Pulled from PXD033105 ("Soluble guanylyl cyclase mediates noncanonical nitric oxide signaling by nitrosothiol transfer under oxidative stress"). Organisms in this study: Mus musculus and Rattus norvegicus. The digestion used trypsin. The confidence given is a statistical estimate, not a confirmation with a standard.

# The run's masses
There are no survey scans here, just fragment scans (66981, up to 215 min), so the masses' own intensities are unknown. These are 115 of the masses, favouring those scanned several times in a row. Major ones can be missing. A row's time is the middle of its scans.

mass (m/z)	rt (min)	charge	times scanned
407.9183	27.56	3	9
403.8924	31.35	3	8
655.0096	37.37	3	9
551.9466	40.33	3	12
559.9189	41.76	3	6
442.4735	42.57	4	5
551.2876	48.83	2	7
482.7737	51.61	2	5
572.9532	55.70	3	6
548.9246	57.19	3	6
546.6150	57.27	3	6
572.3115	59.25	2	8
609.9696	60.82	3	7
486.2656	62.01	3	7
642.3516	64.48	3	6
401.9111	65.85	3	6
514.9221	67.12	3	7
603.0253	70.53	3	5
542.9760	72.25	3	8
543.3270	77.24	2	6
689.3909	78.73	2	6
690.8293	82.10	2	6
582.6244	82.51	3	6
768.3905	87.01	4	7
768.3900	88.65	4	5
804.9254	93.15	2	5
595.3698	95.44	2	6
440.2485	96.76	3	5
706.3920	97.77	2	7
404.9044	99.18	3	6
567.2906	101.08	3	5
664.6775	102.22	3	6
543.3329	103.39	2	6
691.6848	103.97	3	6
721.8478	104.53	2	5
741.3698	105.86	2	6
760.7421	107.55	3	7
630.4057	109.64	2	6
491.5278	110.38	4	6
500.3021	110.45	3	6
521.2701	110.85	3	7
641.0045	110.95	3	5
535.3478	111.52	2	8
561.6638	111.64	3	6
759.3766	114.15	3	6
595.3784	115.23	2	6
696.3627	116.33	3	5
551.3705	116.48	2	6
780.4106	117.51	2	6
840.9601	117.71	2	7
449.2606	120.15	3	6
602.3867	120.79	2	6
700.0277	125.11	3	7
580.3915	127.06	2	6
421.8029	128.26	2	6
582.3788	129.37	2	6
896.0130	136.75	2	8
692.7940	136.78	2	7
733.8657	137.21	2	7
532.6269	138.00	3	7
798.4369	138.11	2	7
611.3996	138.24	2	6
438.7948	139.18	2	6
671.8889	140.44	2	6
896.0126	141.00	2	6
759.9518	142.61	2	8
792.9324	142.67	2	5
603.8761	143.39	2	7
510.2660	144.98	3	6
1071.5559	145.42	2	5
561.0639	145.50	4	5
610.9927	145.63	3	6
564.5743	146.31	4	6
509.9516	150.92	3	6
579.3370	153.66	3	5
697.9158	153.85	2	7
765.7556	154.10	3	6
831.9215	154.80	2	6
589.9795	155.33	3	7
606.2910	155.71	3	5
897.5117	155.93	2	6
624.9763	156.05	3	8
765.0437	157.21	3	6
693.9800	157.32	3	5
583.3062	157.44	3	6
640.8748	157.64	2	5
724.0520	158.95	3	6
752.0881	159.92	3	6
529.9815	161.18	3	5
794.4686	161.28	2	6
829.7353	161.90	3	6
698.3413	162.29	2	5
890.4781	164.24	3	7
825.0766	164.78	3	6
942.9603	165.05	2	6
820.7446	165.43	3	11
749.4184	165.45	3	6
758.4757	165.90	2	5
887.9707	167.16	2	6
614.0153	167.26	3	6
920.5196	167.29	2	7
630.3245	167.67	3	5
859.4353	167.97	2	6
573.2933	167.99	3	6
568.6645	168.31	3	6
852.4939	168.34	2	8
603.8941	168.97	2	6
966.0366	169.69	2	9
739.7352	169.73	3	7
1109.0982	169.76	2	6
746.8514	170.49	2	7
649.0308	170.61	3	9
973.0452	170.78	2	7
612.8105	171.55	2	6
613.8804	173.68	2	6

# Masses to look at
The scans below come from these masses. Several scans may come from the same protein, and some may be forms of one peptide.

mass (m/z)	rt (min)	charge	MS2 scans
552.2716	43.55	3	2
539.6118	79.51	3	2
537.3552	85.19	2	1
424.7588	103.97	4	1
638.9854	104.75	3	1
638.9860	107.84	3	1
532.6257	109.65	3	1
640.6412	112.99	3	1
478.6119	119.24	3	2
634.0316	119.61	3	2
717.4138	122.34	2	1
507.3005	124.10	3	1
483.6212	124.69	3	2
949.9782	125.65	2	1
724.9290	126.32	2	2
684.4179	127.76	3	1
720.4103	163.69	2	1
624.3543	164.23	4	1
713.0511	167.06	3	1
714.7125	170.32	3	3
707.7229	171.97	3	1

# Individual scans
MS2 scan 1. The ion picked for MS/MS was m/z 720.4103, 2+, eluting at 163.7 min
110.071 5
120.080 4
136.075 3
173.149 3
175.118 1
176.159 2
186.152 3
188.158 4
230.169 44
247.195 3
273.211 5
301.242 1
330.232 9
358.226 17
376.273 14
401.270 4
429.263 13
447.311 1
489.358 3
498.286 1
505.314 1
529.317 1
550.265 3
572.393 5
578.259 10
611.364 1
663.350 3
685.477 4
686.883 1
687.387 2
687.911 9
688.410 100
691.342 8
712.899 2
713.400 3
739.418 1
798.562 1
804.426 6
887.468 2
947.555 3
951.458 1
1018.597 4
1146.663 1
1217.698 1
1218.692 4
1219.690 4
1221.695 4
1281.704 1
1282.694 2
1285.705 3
Candidate sequences:
#1 [+229.1629]-QAC[+45.9877]ILM[+15.9949]IK[+229.1629] [confident]
From: Myosin-11 (Fragments) (Myh11, Q63862, Rattus norvegicus)
Fragment annotation: {"cleaved tag": 230.17, "a1+": 330.23, "b1+": 358.23, "y1+": 376.27, "a2+": 401.27, "b2+": 429.26, "y2+": 489.36, "a3+": 550.27, "y3-CH4SO+": 572.39, "b3+": 578.26, "a4+": 663.35, "y4-CH4SO+": 685.48, "parent-CH4SO++": 688.41, "b4+": 691.34, "y5-CH4SO+": 798.56, "b5+": 804.43, "b6-CH4SO+": 887.47, "y6-CH4SO+": 947.56, "b6+": 951.46, "y7-CH4SO+": 1018.60}

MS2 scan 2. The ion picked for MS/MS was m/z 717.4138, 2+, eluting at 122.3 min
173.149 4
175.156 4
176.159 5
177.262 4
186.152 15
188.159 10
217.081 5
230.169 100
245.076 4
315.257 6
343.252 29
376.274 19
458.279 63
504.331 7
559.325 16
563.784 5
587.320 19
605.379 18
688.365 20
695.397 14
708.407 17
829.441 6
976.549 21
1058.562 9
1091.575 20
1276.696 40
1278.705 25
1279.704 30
Candidate sequences:
#1 [+229.1629]-LDEEITQK[+229.1629] [confident]
From: a variant or close relative of Myosin-11 (Fragments) (Myh11, Q63862, Rattus norvegicus)
Fragment annotation: {"internal DE-CO": 217.08, "cleaved tag": 230.17, "internal DE": 245.08, "a1+": 315.26, "b1+": 343.25, "y1+": 376.27, "b2+": 458.28, "y2+": 504.33, "a3+": 559.33, "b3+": 587.32, "y3+": 605.38, "parent-H2O++": 708.41, "b5+": 829.44, "y6+": 976.55, "b7+": 1058.56, "y7+": 1091.58}

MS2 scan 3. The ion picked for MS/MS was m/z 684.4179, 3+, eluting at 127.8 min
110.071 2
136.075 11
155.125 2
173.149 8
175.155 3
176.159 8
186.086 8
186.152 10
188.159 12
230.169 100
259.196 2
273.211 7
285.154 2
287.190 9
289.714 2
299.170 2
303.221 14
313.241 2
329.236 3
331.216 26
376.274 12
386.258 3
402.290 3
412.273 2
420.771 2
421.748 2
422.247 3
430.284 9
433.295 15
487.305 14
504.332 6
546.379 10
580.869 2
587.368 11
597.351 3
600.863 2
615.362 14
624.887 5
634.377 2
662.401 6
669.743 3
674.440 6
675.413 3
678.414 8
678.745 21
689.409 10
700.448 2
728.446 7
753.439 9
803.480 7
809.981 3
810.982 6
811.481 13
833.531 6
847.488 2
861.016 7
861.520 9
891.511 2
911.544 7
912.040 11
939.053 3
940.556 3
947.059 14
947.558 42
Candidate sequences:
#1 [+229.1629]-TVGQLYK[+229.1629]EQLGK[+229.1629] [confident]
From: Myosin-11 (Fragments) (Myh11, Q63862, Rattus norvegicus)
Fragment annotation: {"Y immonium": 136.08, "internal GQ": 186.09, "cleaved tag": 230.17, "internal VGQ": 285.15, "internal GQL": 299.17, "a1+": 303.22, "b1+": 331.22, "y1+": 376.27, "a2+": 402.29, "b2-H2O+": 412.27, "b2+": 430.28, "y2+": 433.30, "b3+": 487.31, "y3+": 546.38, "y6++": 580.87, "a4+": 587.37, "b4-H2O+": 597.35, "b4+": 615.36, "b7++": 624.89, "y7++": 662.40, "y4+": 674.44, "parent-H2O+++": 678.41, "parent-NH3+++": 678.75, "b8++": 689.41, "a5+": 700.45, "b5+": 728.45, "b9++": 753.44, "y5+": 803.48, "b10++": 809.98, "y10++": 811.48, "y11++": 861.02, "y11++ iso1": 861.52, "b6+": 891.51}

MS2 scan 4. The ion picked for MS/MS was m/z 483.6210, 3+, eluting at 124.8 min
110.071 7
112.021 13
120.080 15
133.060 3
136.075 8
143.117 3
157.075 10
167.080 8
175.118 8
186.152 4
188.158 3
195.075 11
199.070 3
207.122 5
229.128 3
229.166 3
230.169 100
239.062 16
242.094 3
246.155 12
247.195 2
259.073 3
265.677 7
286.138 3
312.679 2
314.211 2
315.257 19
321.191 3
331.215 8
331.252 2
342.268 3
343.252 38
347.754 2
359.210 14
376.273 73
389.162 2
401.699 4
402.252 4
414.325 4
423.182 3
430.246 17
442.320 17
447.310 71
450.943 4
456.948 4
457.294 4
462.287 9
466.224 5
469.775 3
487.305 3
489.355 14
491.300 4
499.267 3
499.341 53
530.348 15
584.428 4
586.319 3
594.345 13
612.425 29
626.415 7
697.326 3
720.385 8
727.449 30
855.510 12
Candidate sequences:
#1 [+229.1629]-IVGLDQM[+15.9949]AK[+229.1629] [confident]
From: Myosin-11 (Fragments) (Myh11, Q63862, Rattus norvegicus)
Fragment annotation: {"cleaved tag": 230.17, "internal GLD": 286.14, "a1+": 315.26, "b1+": 343.25, "y1+": 376.27, "a2+": 414.33, "b2+": 442.32, "y2+": 447.31, "parent-CH4SO+++": 462.29, "b3+": 499.34, "y3-CH4SO+": 530.35, "a4+": 584.43, "y3+": 594.35, "b4+": 612.43, "b5+": 727.45, "b6+": 855.51}

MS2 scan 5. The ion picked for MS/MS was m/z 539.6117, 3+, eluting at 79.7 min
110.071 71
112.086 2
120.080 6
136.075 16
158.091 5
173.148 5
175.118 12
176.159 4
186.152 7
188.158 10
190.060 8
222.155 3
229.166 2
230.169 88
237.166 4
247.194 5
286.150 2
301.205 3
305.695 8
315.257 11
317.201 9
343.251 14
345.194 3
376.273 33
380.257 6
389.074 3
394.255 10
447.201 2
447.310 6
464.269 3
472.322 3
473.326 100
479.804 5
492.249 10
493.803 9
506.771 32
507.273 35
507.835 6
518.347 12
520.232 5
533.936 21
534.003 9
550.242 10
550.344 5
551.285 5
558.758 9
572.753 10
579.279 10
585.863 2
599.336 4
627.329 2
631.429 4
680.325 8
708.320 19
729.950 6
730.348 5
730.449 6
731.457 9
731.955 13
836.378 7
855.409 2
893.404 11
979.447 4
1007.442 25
Candidate sequences:
#1 [+229.1629]-LC[+45.9877]SEQGNHPK[+229.1629] [confident]
From: Myosin-11 (Fragments) (Myh11, Q63862, Rattus norvegicus)
Fragment annotation: {"H immonium": 110.07, "cleaved tag": 230.17, "y2++": 237.17, "y3++": 305.70, "a1+": 315.26, "b1+": 343.25, "y1+": 376.27, "y2+": 473.33, "b2+": 492.25, "parent-NH3+++": 533.94, "a3+": 551.29, "b8++": 572.75, "b3+": 579.28, "a4+": 680.33, "b4+": 708.32, "b5+": 836.38, "b6+": 893.40, "a7+": 979.45, "b7+": 1007.44}

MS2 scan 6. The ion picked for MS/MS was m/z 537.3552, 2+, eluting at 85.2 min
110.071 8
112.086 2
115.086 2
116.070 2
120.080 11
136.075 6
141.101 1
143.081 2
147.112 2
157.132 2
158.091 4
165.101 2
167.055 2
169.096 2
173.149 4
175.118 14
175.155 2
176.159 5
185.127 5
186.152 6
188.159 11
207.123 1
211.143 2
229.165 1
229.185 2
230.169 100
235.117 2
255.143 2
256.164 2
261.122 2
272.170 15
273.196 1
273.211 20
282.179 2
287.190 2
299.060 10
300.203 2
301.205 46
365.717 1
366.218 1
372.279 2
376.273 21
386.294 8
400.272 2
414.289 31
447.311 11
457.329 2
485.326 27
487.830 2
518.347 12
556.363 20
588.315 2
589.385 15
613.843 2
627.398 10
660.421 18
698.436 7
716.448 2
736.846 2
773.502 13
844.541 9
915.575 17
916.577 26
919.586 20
Candidate sequences:
#1 [+229.1629]-ALAAAAK[+229.1629] [confident]
From: Myosin-11 (Fragments) (Myh11, Q63862, Rattus norvegicus)
Fragment annotation: {"internal AA-CO": 115.09, "internal AA": 143.08, "internal LA-CO": 157.13, "internal LA": 185.13, "cleaved tag": 230.17, "internal LAA": 256.16, "a1+": 273.21, "b1+": 301.21, "y1+": 376.27, "a2+": 386.29, "b2+": 414.29, "y2+": 447.31, "a3+": 457.33, "b3+": 485.33, "y3+": 518.35, "b4+": 556.36, "y4+": 589.39, "b5+": 627.40, "y5+": 660.42, "b6+": 698.44, "y6+": 773.50}

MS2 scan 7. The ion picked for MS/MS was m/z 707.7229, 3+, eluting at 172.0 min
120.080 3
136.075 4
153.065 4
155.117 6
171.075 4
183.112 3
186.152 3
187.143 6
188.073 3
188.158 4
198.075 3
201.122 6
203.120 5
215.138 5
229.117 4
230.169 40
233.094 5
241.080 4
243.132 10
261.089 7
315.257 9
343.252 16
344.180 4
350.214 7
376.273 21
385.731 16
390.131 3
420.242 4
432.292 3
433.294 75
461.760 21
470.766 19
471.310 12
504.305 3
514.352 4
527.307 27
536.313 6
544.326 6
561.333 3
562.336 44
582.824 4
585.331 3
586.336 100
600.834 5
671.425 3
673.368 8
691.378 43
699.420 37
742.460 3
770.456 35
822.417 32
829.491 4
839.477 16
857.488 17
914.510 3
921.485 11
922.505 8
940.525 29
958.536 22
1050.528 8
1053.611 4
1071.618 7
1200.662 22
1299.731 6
Candidate sequences:
#1 [+229.1629]-LQDLASTIEVMEEGK[+229.1629] [fairly confident]
From: Myosin-11 (Fragments) (Myh11, Q63862, Rattus norvegicus)
Fragment annotation: {"internal TI-CO": 187.14, "internal DL-CO": 201.12, "internal TI": 215.14, "internal DL": 229.12, "cleaved tag": 230.17, "internal ME-CO": 233.09, "internal IE": 243.13, "internal ME": 261.09, "a1+": 315.26, "b1+": 343.25, "internal TIE": 344.18, "y1+": 376.27, "internal MEE": 390.13, "y2+": 433.29, "b2+": 471.31, "y3-H2O+": 544.33, "y3+": 562.34, "b3+": 586.34, "a4+": 671.43, "y4-H2O+": 673.37, "y4+": 691.38, "b4+": 699.42, "a5+": 742.46, "b5+": 770.46, "y5+": 822.42, "a6+": 829.49, "b6-H2O+": 839.48, "b6+": 857.49, "y6+": 921.49, "b7-H2O+": 940.53, "b7+": 958.54, "y7+": 1050.53, "b8-H2O+": 1053.61, "b8+": 1071.62, "b9+": 1200.66, "b10+": 1299.73}

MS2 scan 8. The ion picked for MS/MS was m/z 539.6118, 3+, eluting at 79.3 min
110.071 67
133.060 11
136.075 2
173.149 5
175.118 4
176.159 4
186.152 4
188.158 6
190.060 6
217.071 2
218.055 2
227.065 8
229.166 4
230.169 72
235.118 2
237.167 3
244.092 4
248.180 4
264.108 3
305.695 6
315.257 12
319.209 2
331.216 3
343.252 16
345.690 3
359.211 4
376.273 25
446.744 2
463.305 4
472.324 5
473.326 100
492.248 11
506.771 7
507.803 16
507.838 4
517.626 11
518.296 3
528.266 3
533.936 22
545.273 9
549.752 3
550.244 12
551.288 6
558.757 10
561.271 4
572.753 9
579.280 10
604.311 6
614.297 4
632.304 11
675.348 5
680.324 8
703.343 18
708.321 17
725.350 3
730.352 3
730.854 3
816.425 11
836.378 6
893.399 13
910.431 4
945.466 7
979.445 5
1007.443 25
Same precursor as scan 5 and at about the same time. Recurring here: that scan's b5+, b6+, b7+, b8++, y1+, y2+, y2++ and y3++.
Candidate sequences:
#1 [+229.1629]-LC[+45.9877]SEQGNHPK[+229.1629] [confident]
From: Myosin-11 (Fragments) (Myh11, Q63862, Rattus norvegicus)
Fragment annotation: {"H immonium": 110.07, "cleaved tag": 230.17, "internal HP": 235.12, "y2++": 237.17, "y3++": 305.70, "a1+": 315.26, "b1+": 343.25, "y1+": 376.27, "y6-NH3++": 446.74, "y2+": 473.33, "b2+": 492.25, "parent-NH3+++": 533.94, "a3+": 551.29, "b3-H2O+": 561.27, "b8++": 572.75, "b3+": 579.28, "a4+": 680.32, "b4+": 708.32, "b5+": 836.38, "b6+": 893.40, "a7+": 979.45, "b7+": 1007.44}

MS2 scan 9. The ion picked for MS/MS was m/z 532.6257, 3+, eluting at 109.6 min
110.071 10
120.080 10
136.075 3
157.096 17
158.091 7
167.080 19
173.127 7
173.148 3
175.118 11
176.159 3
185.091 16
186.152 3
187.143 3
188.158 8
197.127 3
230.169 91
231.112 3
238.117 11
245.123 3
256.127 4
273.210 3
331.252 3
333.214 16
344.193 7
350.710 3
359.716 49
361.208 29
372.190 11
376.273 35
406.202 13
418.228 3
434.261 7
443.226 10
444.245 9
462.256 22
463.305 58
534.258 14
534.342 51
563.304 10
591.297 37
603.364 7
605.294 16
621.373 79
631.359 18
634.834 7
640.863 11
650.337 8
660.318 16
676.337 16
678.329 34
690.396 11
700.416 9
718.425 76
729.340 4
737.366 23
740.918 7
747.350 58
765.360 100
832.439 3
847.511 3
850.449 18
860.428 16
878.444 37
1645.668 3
Candidate sequences:
#1 [+229.1629]-MTESSLPSASK[+229.1629] [confident]
From: Myosin-11 (Fragments) (Myh11, Q63862, Rattus norvegicus)
Fragment annotation: {"internal PS-CO": 157.10, "internal PS-H2O": 167.08, "internal PS": 185.09, "cleaved tag": 230.17, "internal PSA-H2O": 238.12, "internal PSA": 256.13, "a1+": 333.21, "y5-H2O++": 350.71, "y5++": 359.72, "b1+": 361.21, "y1+": 376.27, "a2+": 434.26, "b2-H2O+": 444.25, "b2+": 462.26, "y2+": 463.31, "y3+": 534.34, "a3+": 563.30, "b3+": 591.30, "y4-H2O+": 603.36, "y4+": 621.37, "a4+": 650.34, "b4-H2O+": 660.32, "b4+": 678.33, "y5-H2O+": 700.42, "y5+": 718.43, "a5+": 737.37, "b5-H2O+": 747.35, "b5+": 765.36, "a6+": 850.45, "b6-H2O+": 860.43, "b6+": 878.44}

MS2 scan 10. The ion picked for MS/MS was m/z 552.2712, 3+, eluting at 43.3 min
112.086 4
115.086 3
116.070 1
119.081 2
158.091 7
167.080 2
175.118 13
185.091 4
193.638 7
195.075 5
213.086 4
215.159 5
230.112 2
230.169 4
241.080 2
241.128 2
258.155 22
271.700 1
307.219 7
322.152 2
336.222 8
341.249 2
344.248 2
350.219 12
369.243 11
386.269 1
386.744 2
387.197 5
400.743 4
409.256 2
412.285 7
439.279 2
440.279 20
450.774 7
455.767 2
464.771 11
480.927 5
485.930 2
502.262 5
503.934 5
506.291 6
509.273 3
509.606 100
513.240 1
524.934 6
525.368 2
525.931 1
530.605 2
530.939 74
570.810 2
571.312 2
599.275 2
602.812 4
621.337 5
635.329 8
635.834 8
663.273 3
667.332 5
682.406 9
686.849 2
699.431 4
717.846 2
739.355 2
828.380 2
Candidate sequences:
#1 [+229.1629]-RALETQM[+15.9949]EEM[+15.9949]R [confident]
From: Myosin-11 (Fragments) (Myh11, Q63862, Rattus norvegicus)
Fragment annotation: {"R-NH3 immonium": 112.09, "y1-NH3+": 158.09, "y1+": 175.12, "b1++": 193.64, "cleaved tag": 230.17, "y2-CH4SO+": 258.16, "y2+": 322.15, "b4++": 350.22, "b1+": 386.27, "y3-CH4SO+": 387.20, "b5++": 400.74, "b2-NH3+": 440.28, "b6-H2O++": 455.77, "b6++": 464.77, "parent-CH4SO+++": 530.94, "b8++": 602.81, "y5-CH4SO+": 663.27, "b9++": 667.33, "b4-NH3+": 682.41, "b4+": 699.43}

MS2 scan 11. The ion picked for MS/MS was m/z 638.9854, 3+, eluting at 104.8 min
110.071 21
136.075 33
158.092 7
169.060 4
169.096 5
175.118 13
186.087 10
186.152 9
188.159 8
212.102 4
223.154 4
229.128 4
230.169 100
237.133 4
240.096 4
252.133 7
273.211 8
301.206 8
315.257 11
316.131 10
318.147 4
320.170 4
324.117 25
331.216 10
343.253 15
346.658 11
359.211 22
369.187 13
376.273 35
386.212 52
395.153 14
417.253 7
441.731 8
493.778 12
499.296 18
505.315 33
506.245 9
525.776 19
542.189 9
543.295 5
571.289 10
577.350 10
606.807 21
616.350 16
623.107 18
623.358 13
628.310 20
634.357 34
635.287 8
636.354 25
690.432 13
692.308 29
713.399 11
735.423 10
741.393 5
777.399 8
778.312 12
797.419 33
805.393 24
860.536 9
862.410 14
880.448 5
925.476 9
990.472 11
Candidate sequences:
#1 [+229.1629]-EM[+15.9949]EGLGQQYEEK[+229.1629] [confident]
From: Myosin-11 (Fragments) (Myh11, Q63862, Rattus norvegicus)
Fragment annotation: {"Y immonium": 136.08, "cleaved tag": 230.17, "a1+": 331.22, "b1+": 359.21, "y1+": 376.27, "y2+": 505.32, "b2+": 506.25, "b3-CH4SO+": 571.29, "y3-H2O+": 616.35, "b4-CH4SO+": 628.31, "y3+": 634.36, "b3+": 635.29, "b4+": 692.31, "b5-CH4SO+": 741.39, "a5+": 777.40, "y4+": 797.42, "b5+": 805.39, "b6+": 862.41, "y5+": 925.48, "b7+": 990.47}

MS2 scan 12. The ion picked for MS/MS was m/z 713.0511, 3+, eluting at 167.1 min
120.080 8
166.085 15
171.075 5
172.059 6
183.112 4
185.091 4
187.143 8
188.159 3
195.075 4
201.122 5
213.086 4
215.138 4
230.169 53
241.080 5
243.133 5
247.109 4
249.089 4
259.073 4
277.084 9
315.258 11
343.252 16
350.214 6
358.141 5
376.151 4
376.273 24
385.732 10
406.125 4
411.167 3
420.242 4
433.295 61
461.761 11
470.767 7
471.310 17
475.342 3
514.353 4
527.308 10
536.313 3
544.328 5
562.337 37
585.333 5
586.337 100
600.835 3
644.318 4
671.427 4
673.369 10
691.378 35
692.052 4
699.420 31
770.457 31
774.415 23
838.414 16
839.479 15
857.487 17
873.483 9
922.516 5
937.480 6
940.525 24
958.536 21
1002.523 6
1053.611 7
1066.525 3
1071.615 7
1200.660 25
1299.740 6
Against scan 7, the neutral mass is about 15.98 Da heavier. Recurring here: that scan's b7+, b8+, b9+, b10+, y1+, y2+, y3+ and y4+. Moved by the same mass: that scan's y5+ to 838.41, y6+ to 937.48, y7+ to 1066.53.
Candidate sequences:
#1 [+229.1629]-LQDLASTIEVM[+15.9949]EEGK[+229.1629] [confident]
From: Myosin-11 (Fragments) (Myh11, Q63862, Rattus norvegicus)
Fragment annotation: {"internal TI-CO": 187.14, "internal TI": 215.14, "cleaved tag": 230.17, "internal IE": 243.13, "internal VM[+15.9949]": 247.11, "internal M[+15.9949]E-CO": 249.09, "internal M[+15.9949]E-H2O": 259.07, "internal M[+15.9949]E": 277.08, "a1+": 315.26, "b1+": 343.25, "internal EVM[+15.9949]-H2O": 358.14, "internal EVM[+15.9949]": 376.15, "y1+": 376.27, "internal M[+15.9949]EE": 406.13, "y2+": 433.30, "b2+": 471.31, "y3-H2O+": 544.33, "y3+": 562.34, "b3+": 586.34, "a4+": 671.43, "y4-H2O+": 673.37, "y4+": 691.38, "b4+": 699.42, "b5+": 770.46, "y5-CH4SO+": 774.42, "y5+": 838.41, "b6-H2O+": 839.48, "b6+": 857.49, "y6-CH4SO+": 873.48, "y6+": 937.48, "b7-H2O+": 940.53, "b7+": 958.54, "y7-CH4SO+": 1002.52, "b8-H2O+": 1053.61, "y7+": 1066.53, "b8+": 1071.62, "b9+": 1200.66, "b10+": 1299.74}

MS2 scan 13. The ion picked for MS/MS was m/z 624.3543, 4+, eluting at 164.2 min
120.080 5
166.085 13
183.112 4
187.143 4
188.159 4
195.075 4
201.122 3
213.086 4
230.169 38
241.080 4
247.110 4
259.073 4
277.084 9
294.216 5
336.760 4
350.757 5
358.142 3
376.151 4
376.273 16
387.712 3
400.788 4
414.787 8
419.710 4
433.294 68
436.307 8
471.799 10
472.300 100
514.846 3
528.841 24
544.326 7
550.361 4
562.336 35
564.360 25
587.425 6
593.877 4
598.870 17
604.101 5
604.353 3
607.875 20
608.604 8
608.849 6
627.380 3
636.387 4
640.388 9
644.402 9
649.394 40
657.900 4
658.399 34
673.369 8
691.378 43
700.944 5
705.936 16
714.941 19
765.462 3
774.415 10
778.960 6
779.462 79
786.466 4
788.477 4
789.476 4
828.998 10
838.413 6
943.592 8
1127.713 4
Relative to scan 12, the neutral mass is about 357.26 Da heavier. The peaks in common include scan 12's y1+, y2+, y3+, y4+ and y5+. Moved by the same mass: that scan's b3+ to 943.59 (b4+ here), b5+ to 1127.71 (b6+ here).
Candidate sequences:
#1 [+229.1629]-K[+229.1629]LQDLASTIEVM[+15.9949]EEGK[+229.1629] [confident]
From: Myosin-11 (Fragments) (Myh11, Q63862, Rattus norvegicus)
Fragment annotation: {"cleaved tag": 230.17, "internal VM[+15.9949]": 247.11, "internal M[+15.9949]E-H2O": 259.07, "internal M[+15.9949]E": 277.08, "b1++": 294.22, "b2++": 350.76, "internal EVM[+15.9949]-H2O": 358.14, "internal EVM[+15.9949]": 376.15, "y1+": 376.27, "y5-CH4SO++": 387.71, "b3++": 414.79, "y5++": 419.71, "y2+": 433.29, "b4++": 472.30, "b5++": 528.84, "y3-H2O+": 544.33, "y3+": 562.34, "b6++": 564.36, "b1+": 587.43, "b7-H2O++": 598.87, "b7++": 607.88, "b8-H2O++": 649.39, "b8++": 658.40, "y4-H2O+": 673.37, "y4+": 691.38, "b9-H2O++": 705.94, "b9++": 714.94, "y5-CH4SO+": 774.42, "b10++": 779.46, "b11++": 829.00, "y5+": 838.41, "b4+": 943.59, "b6+": 1127.71}

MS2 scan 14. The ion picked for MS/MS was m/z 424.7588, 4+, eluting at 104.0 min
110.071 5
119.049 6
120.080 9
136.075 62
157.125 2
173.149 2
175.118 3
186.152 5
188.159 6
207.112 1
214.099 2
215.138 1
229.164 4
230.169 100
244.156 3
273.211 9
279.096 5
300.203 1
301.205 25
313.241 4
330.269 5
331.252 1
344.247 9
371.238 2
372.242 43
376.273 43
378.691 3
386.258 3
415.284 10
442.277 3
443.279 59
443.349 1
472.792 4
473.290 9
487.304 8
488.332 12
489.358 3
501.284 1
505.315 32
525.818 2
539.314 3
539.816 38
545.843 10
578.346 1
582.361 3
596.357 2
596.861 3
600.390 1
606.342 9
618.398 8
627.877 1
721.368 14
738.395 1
Candidate sequences:
#1 [+229.1629]-AAAYDK[+229.1629]LEK[+229.1629] [confident]
From: Myosin-11 (Fragments) (Myh11, Q63862, Rattus norvegicus)
Fragment annotation: {"Y immonium": 136.08, "cleaved tag": 230.17, "y2-H2O++": 244.16, "a1+": 273.21, "internal YD": 279.10, "b1+": 301.21, "a2+": 344.25, "b2+": 372.24, "y1+": 376.27, "a3+": 415.28, "b3+": 443.28, "internal DK[+229.1629]": 473.29, "y2-H2O+": 487.30, "y4++": 488.33, "y2+": 505.32, "b6++": 539.82, "y5++": 545.84, "a4+": 578.35, "b7++": 596.36, "b7++ iso1": 596.86, "y3-H2O+": 600.39, "b4+": 606.34, "y3+": 618.40, "b5+": 721.37}

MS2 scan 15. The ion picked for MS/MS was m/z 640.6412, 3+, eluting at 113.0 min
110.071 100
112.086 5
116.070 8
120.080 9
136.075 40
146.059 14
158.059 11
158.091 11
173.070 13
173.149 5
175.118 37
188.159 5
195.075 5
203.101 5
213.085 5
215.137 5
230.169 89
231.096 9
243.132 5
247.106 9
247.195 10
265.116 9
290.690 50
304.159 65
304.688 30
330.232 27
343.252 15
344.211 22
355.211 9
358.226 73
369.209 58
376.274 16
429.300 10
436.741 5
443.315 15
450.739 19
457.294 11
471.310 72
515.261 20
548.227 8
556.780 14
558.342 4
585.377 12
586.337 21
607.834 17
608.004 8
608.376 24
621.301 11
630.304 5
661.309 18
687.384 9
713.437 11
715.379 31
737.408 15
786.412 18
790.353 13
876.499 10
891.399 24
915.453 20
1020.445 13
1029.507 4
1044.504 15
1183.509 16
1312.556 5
Candidate sequences:
#1 [+229.1629]-QLHEYETELEDER [confident]
From: Myosin-11 (Fragments) (Myh11, Q63862, Rattus norvegicus)
Fragment annotation: {"H immonium": 110.07, "R-NH3 immonium": 112.09, "Y immonium": 136.08, "y1-NH3+": 158.09, "y1+": 175.12, "internal ET-CO": 203.10, "internal ET-H2O": 213.09, "internal EL-CO": 215.14, "cleaved tag": 230.17, "internal ET": 231.10, "internal EL": 243.13, "y2+": 304.16, "b3++": 304.69, "a1+": 330.23, "b1+": 358.23, "b4++": 369.21, "a2+": 443.32, "b5++": 450.74, "b2+": 471.31, "b6++": 515.26, "y4+": 548.23, "b7-H2O++": 556.78, "b8-H2O++": 621.30, "b8++": 630.30, "y5+": 661.31, "b4+": 737.41, "y6+": 790.35, "y7+": 891.40, "y8+": 1020.45, "b6+": 1029.51, "y9+": 1183.51, "y10+": 1312.56}

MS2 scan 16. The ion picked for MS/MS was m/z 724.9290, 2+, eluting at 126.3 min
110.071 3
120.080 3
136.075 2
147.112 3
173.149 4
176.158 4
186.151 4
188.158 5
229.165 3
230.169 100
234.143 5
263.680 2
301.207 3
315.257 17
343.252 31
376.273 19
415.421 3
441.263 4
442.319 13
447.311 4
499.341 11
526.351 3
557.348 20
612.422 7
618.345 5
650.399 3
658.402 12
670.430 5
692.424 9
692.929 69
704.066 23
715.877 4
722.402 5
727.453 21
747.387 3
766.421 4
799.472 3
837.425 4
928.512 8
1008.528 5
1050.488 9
The same neutral mass as scan 4, in a different charge state, but 2 min later. Shared peaks include that scan's b1+, b2+, b3+, b4+, b5+, y1+ and y2+.
Candidate sequences:
#1 [+229.1629]-IVGLDQM[+15.9949]AK[+229.1629] [confident]
From: Myosin-11 (Fragments) (Myh11, Q63862, Rattus norvegicus)
Fragment annotation: {"cleaved tag": 230.17, "a1+": 315.26, "b1+": 343.25, "y1+": 376.27, "b2+": 442.32, "y2+": 447.31, "b3+": 499.34, "b4+": 612.42, "y4-CH4SO+": 658.40, "parent-CH4SO++": 692.93, "y4+": 722.40, "b5+": 727.45, "y5+": 837.43}

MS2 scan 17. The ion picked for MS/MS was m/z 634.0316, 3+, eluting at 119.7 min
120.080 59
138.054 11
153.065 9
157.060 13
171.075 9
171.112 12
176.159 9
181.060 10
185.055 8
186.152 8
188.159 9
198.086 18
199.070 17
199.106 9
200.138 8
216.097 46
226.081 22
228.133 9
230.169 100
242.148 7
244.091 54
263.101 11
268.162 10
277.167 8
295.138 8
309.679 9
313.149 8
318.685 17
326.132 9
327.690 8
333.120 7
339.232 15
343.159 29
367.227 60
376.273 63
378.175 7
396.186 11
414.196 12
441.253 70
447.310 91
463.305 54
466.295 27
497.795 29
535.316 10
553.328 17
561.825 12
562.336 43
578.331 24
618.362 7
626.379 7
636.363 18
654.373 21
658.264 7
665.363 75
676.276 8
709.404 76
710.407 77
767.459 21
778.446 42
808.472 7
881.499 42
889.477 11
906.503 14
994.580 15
Candidate sequences:
#1 [+229.1629]-HVSTLNIQLSDSK[+229.1629] [confident]
From: Myosin-11 (Fragments) (Myh11, Q63862, Rattus norvegicus)
Fragment annotation: {"internal LN-CO": 200.14, "internal LN": 228.13, "cleaved tag": 230.17, "internal IQ": 242.15, "b3-H2O++": 268.16, "b3++": 277.17, "b4-H2O++": 318.69, "b4++": 327.69, "a1+": 339.23, "b1+": 367.23, "y1+": 376.27, "b6++": 441.25, "y2+": 463.31, "b2+": 466.30, "b7++": 497.80, "b3-H2O+": 535.32, "b3+": 553.33, "b8++": 561.83, "y3+": 578.33, "b9++": 618.36, "a4+": 626.38, "b4-H2O+": 636.36, "b4+": 654.37, "y4+": 665.36, "b5+": 767.46, "y5+": 778.45, "b6+": 881.50, "y6-NH3+": 889.48, "y6+": 906.50, "b7+": 994.58}

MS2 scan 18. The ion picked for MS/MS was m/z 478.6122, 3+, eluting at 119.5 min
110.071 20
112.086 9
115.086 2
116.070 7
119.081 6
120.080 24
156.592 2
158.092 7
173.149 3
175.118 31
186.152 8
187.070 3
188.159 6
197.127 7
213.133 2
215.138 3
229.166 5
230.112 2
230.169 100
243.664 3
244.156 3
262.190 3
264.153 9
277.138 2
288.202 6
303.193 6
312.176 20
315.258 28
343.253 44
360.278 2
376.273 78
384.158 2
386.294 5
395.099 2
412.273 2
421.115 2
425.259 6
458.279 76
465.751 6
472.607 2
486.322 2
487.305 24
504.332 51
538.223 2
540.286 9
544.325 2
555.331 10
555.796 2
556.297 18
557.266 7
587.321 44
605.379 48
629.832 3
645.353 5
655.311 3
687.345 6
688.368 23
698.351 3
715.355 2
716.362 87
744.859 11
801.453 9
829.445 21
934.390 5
Same neutral mass as scan 2, in a different charge state, but 3 min earlier. Shared peaks include scan 2's b1+, b2+, b3+, b5+, y1+, y2+ and y3+.
Candidate sequences:
#1 [+229.1629]-LDEEITQK[+229.1629] [confident]
From: a variant or close relative of Myosin-11 (Fragments) (Myh11, Q63862, Rattus norvegicus)
Fragment annotation: {"internal IT-H2O": 197.13, "internal IT": 215.14, "internal TQ": 230.11, "cleaved tag": 230.17, "y2-NH3++": 244.16, "y3++": 303.19, "a1+": 315.26, "b1+": 343.25, "y1+": 376.27, "b2+": 458.28, "parent-H2O+++": 472.61, "y2-H2O+": 486.32, "y2-NH3+": 487.31, "y2+": 504.33, "b3+": 587.32, "y3+": 605.38, "a4+": 688.37, "b4-H2O+": 698.35, "b4+": 716.36, "a5+": 801.45, "b5+": 829.45}
Probable second peptide in the scan: [+229.1629]-IPDGERVDFDDIHR, charge 4, m/z 479.00; its peaks: y1+ 175.12, y2+ 312.18, y3+ 425.26, y4+ 540.29, b3+ 555.33, y5+ 655.31

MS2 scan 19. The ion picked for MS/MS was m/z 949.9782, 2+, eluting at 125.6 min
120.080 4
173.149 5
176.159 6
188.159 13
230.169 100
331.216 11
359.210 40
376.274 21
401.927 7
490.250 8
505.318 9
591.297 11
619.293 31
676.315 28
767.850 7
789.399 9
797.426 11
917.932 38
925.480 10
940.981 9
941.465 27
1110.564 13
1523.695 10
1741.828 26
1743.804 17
Relative to scan 11, the neutral mass is about 15.99 Da lighter. Recurring here: scan 11's b1+, y1+, y2+, y4+ and y5+. Moved by the same mass: that scan's b2+ to 490.25, b3+ to 619.29, b4+ to 676.32, b5+ to 789.40.
Candidate sequences:
#1 [+229.1629]-EMEGLGQQYEEK[+229.1629] [confident]
From: Myosin-11 (Fragments) (Myh11, Q63862, Rattus norvegicus)
Fragment annotation: {"cleaved tag": 230.17, "a1+": 331.22, "b1+": 359.21, "y1+": 376.27, "b2+": 490.25, "y2+": 505.32, "a3+": 591.30, "b3+": 619.29, "b4+": 676.32, "b5+": 789.40, "y4+": 797.43, "y5+": 925.48, "parent-H2O++": 940.98, "parent-NH3++": 941.47, "y7+": 1110.56, "b11+": 1523.70}

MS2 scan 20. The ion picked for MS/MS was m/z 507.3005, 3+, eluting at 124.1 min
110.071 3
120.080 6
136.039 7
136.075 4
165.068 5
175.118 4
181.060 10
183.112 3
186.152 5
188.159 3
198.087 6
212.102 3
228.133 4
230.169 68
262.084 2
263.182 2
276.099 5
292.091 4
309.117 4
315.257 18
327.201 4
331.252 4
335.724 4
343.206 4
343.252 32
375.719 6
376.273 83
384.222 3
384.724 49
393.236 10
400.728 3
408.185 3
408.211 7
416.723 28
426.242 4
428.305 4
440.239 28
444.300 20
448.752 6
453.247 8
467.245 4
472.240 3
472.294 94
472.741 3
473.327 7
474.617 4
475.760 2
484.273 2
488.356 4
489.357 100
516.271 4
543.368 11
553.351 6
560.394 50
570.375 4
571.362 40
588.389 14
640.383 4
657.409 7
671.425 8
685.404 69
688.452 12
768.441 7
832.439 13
Candidate sequences:
#1 [+229.1629]-LEVNM[+15.9949]QALK[+229.1629] [confident]
From: Myosin-11 (Fragments) (Myh11, Q63862, Rattus norvegicus)
Fragment annotation: {"cleaved tag": 230.17, "internal NM[+15.9949]": 262.08, "internal M[+15.9949]Q": 276.10, "a1+": 315.26, "b1+": 343.25, "y1+": 376.27, "a2+": 444.30, "b2+": 472.29, "y2+": 489.36, "a3+": 543.37, "b3-H2O+": 553.35, "y3+": 560.39, "b3+": 571.36, "a4+": 657.41, "y4-NH3+": 671.43, "b4+": 685.40, "y4+": 688.45, "b5-CH4SO+": 768.44, "b5+": 832.44}

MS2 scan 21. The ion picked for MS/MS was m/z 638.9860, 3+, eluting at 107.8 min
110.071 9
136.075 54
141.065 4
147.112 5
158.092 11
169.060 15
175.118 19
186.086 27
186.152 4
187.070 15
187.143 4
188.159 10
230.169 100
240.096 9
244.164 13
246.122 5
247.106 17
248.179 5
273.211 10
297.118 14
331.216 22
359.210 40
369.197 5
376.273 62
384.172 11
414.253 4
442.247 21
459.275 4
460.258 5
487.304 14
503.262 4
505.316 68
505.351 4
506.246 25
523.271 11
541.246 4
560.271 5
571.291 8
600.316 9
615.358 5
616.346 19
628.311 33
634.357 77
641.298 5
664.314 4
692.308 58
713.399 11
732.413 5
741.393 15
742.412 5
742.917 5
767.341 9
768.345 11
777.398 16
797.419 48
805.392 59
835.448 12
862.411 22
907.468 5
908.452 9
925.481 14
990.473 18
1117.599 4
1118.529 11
Same precursor as scan 11, but 3 min later. Shared peaks include scan 11's b5+, b6+, b7+, y1+, y2+, y3+, y4+ and y5+.
Candidate sequences:
#1 [+229.1629]-EM[+15.9949]EGLGQQYEEK[+229.1629] [confident]
From: Myosin-11 (Fragments) (Myh11, Q63862, Rattus norvegicus)
Fragment annotation: {"Y immonium": 136.08, "internal GQ-CO": 158.09, "internal EG-H2O": 169.06, "internal GQ": 186.09, "internal EG": 187.07, "cleaved tag": 230.17, "a1+": 331.22, "b1+": 359.21, "y1+": 376.27, "b2-CH4SO+": 442.25, "y2-H2O+": 487.30, "y2+": 505.32, "b2+": 506.25, "b3-CH4SO+": 571.29, "y3-H2O+": 616.35, "b4-CH4SO+": 628.31, "y3+": 634.36, "a4+": 664.31, "b4+": 692.31, "b5-CH4SO+": 741.39, "a5+": 777.40, "y4+": 797.42, "b5+": 805.39, "b6+": 862.41, "y5-H2O+": 907.47, "y5-NH3+": 908.45, "y5+": 925.48, "b7+": 990.47, "b8+": 1118.53}

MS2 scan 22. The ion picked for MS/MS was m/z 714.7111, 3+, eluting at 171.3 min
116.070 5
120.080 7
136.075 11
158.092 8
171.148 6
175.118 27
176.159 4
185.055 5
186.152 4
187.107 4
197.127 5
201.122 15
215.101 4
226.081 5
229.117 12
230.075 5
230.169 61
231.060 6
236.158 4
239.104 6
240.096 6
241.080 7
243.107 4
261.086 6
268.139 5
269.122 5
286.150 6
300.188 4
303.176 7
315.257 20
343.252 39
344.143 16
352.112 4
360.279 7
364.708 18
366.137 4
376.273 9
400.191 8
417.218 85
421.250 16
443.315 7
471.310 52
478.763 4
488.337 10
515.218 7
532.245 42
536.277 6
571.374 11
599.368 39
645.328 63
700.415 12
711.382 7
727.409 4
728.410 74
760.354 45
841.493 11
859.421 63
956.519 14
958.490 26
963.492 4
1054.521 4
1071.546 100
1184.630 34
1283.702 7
Candidate sequences:
#1 [+229.1629]-LQQELDDLVVDLDNQR [confident]
From: Myosin-11 (Fragments) (Myh11, Q63862, Rattus norvegicus)
Fragment annotation: {"y1-NH3+": 158.09, "y1+": 175.12, "internal VD-CO": 187.11, "internal LD-CO": 201.12, "internal VD": 215.10, "internal LD": 229.12, "internal DN": 230.08, "cleaved tag": 230.17, "internal DD": 231.06, "internal NQ": 243.11, "y2-NH3+": 286.15, "y2+": 303.18, "a1+": 315.26, "b1+": 343.25, "internal LDD": 344.14, "y3-NH3+": 400.19, "y3+": 417.22, "a2+": 443.32, "b2+": 471.31, "y4-NH3+": 515.22, "y4+": 532.25, "a3+": 571.37, "b3+": 599.37, "y5+": 645.33, "a4+": 700.42, "b4-NH3+": 711.38, "b4+": 728.41, "y6+": 760.35, "b5+": 841.49, "y7+": 859.42, "b6+": 956.52, "y8+": 958.49, "b7-NH3+": 1054.52, "b7+": 1071.55, "b8+": 1184.63, "b9+": 1283.70}

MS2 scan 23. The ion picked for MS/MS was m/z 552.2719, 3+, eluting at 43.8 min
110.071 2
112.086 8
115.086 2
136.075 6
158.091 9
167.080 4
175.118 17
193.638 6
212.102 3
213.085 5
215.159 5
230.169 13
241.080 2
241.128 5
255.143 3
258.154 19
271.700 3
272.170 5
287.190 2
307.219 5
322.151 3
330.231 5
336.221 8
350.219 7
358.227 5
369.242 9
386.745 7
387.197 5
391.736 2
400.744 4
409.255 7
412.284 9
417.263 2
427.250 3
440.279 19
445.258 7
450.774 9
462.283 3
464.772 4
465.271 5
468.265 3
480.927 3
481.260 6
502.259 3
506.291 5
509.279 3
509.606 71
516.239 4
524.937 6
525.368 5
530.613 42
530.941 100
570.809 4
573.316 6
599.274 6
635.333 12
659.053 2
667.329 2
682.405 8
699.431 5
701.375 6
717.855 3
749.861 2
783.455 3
Same precursor as scan 10 and at about the same time. Shared peaks include that scan's b1++, b4+, b4++, b5++, b6++, b9++, y1+ and y2+.
Candidate sequences:
#1 [+229.1629]-RALETQM[+15.9949]EEM[+15.9949]R [confident]
From: Myosin-11 (Fragments) (Myh11, Q63862, Rattus norvegicus)
Fragment annotation: {"R-NH3 immonium": 112.09, "y1-NH3+": 158.09, "y1+": 175.12, "b1++": 193.64, "cleaved tag": 230.17, "y2-CH4SO+": 258.15, "y2+": 322.15, "b4++": 350.22, "y3-CH4SO+": 387.20, "b5-H2O++": 391.74, "b5++": 400.74, "b2-NH3+": 440.28, "b6++": 464.77, "b6++ iso1": 465.27, "y4-CH4SO+": 516.24, "parent-CH4SO+++": 530.94, "b9++": 667.33, "b4-NH3+": 682.41, "b4+": 699.43, "b5-NH3+": 783.46}

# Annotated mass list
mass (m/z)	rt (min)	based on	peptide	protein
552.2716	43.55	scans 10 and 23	[+229.1629]-RALETQM[+15.9949]EEM[+15.9949]R	Myh11
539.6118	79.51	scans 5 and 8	[+229.1629]-LC[+45.9877]SEQGNHPK[+229.1629]	Myh11
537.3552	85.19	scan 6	[+229.1629]-ALAAAAK[+229.1629]	Myh11
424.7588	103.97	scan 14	[+229.1629]-AAAYDK[+229.1629]LEK[+229.1629]	Myh11
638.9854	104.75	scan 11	[+229.1629]-EM[+15.9949]EGLGQQYEEK[+229.1629]	Myh11
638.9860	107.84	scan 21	[+229.1629]-EM[+15.9949]EGLGQQYEEK[+229.1629]	Myh11
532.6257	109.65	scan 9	[+229.1629]-MTESSLPSASK[+229.1629]	Myh11
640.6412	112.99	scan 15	[+229.1629]-QLHEYETELEDER	Myh11
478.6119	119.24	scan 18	[+229.1629]-LDEEITQK[+229.1629]	a variant or close relative of Myh11
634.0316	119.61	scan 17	[+229.1629]-HVSTLNIQLSDSK[+229.1629]	Myh11
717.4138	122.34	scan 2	[+229.1629]-LDEEITQK[+229.1629]	a variant or close relative of Myh11
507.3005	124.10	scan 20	[+229.1629]-LEVNM[+15.9949]QALK[+229.1629]	Myh11
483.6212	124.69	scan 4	[+229.1629]-IVGLDQM[+15.9949]AK[+229.1629]	Myh11
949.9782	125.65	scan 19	[+229.1629]-EMEGLGQQYEEK[+229.1629]	Myh11
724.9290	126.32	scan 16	[+229.1629]-IVGLDQM[+15.9949]AK[+229.1629]	Myh11
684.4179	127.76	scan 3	[+229.1629]-TVGQLYK[+229.1629]EQLGK[+229.1629]	Myh11
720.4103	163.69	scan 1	[+229.1629]-QAC[+45.9877]ILM[+15.9949]IK[+229.1629]	Myh11
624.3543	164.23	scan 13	[+229.1629]-K[+229.1629]LQDLASTIEVM[+15.9949]EEGK[+229.1629]	Myh11
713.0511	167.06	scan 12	[+229.1629]-LQDLASTIEVM[+15.9949]EEGK[+229.1629]	Myh11
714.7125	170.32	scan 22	[+229.1629]-LQQELDDLVVDLDNQR	Myh11
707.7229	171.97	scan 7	[+229.1629]-LQDLASTIEVMEEGK[+229.1629]	Myh11

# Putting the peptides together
- Scans 1, 2, 3, 4, 5, 6, 7, 8, 9, 10, 11, 12, 13, 14, 15, 16, 17, 18, 19, 20, 21, 22 and 23: 16 peptides of Myosin-11 (Fragments) (Myh11, Q63862, Rattus norvegicus) or of its close relatives.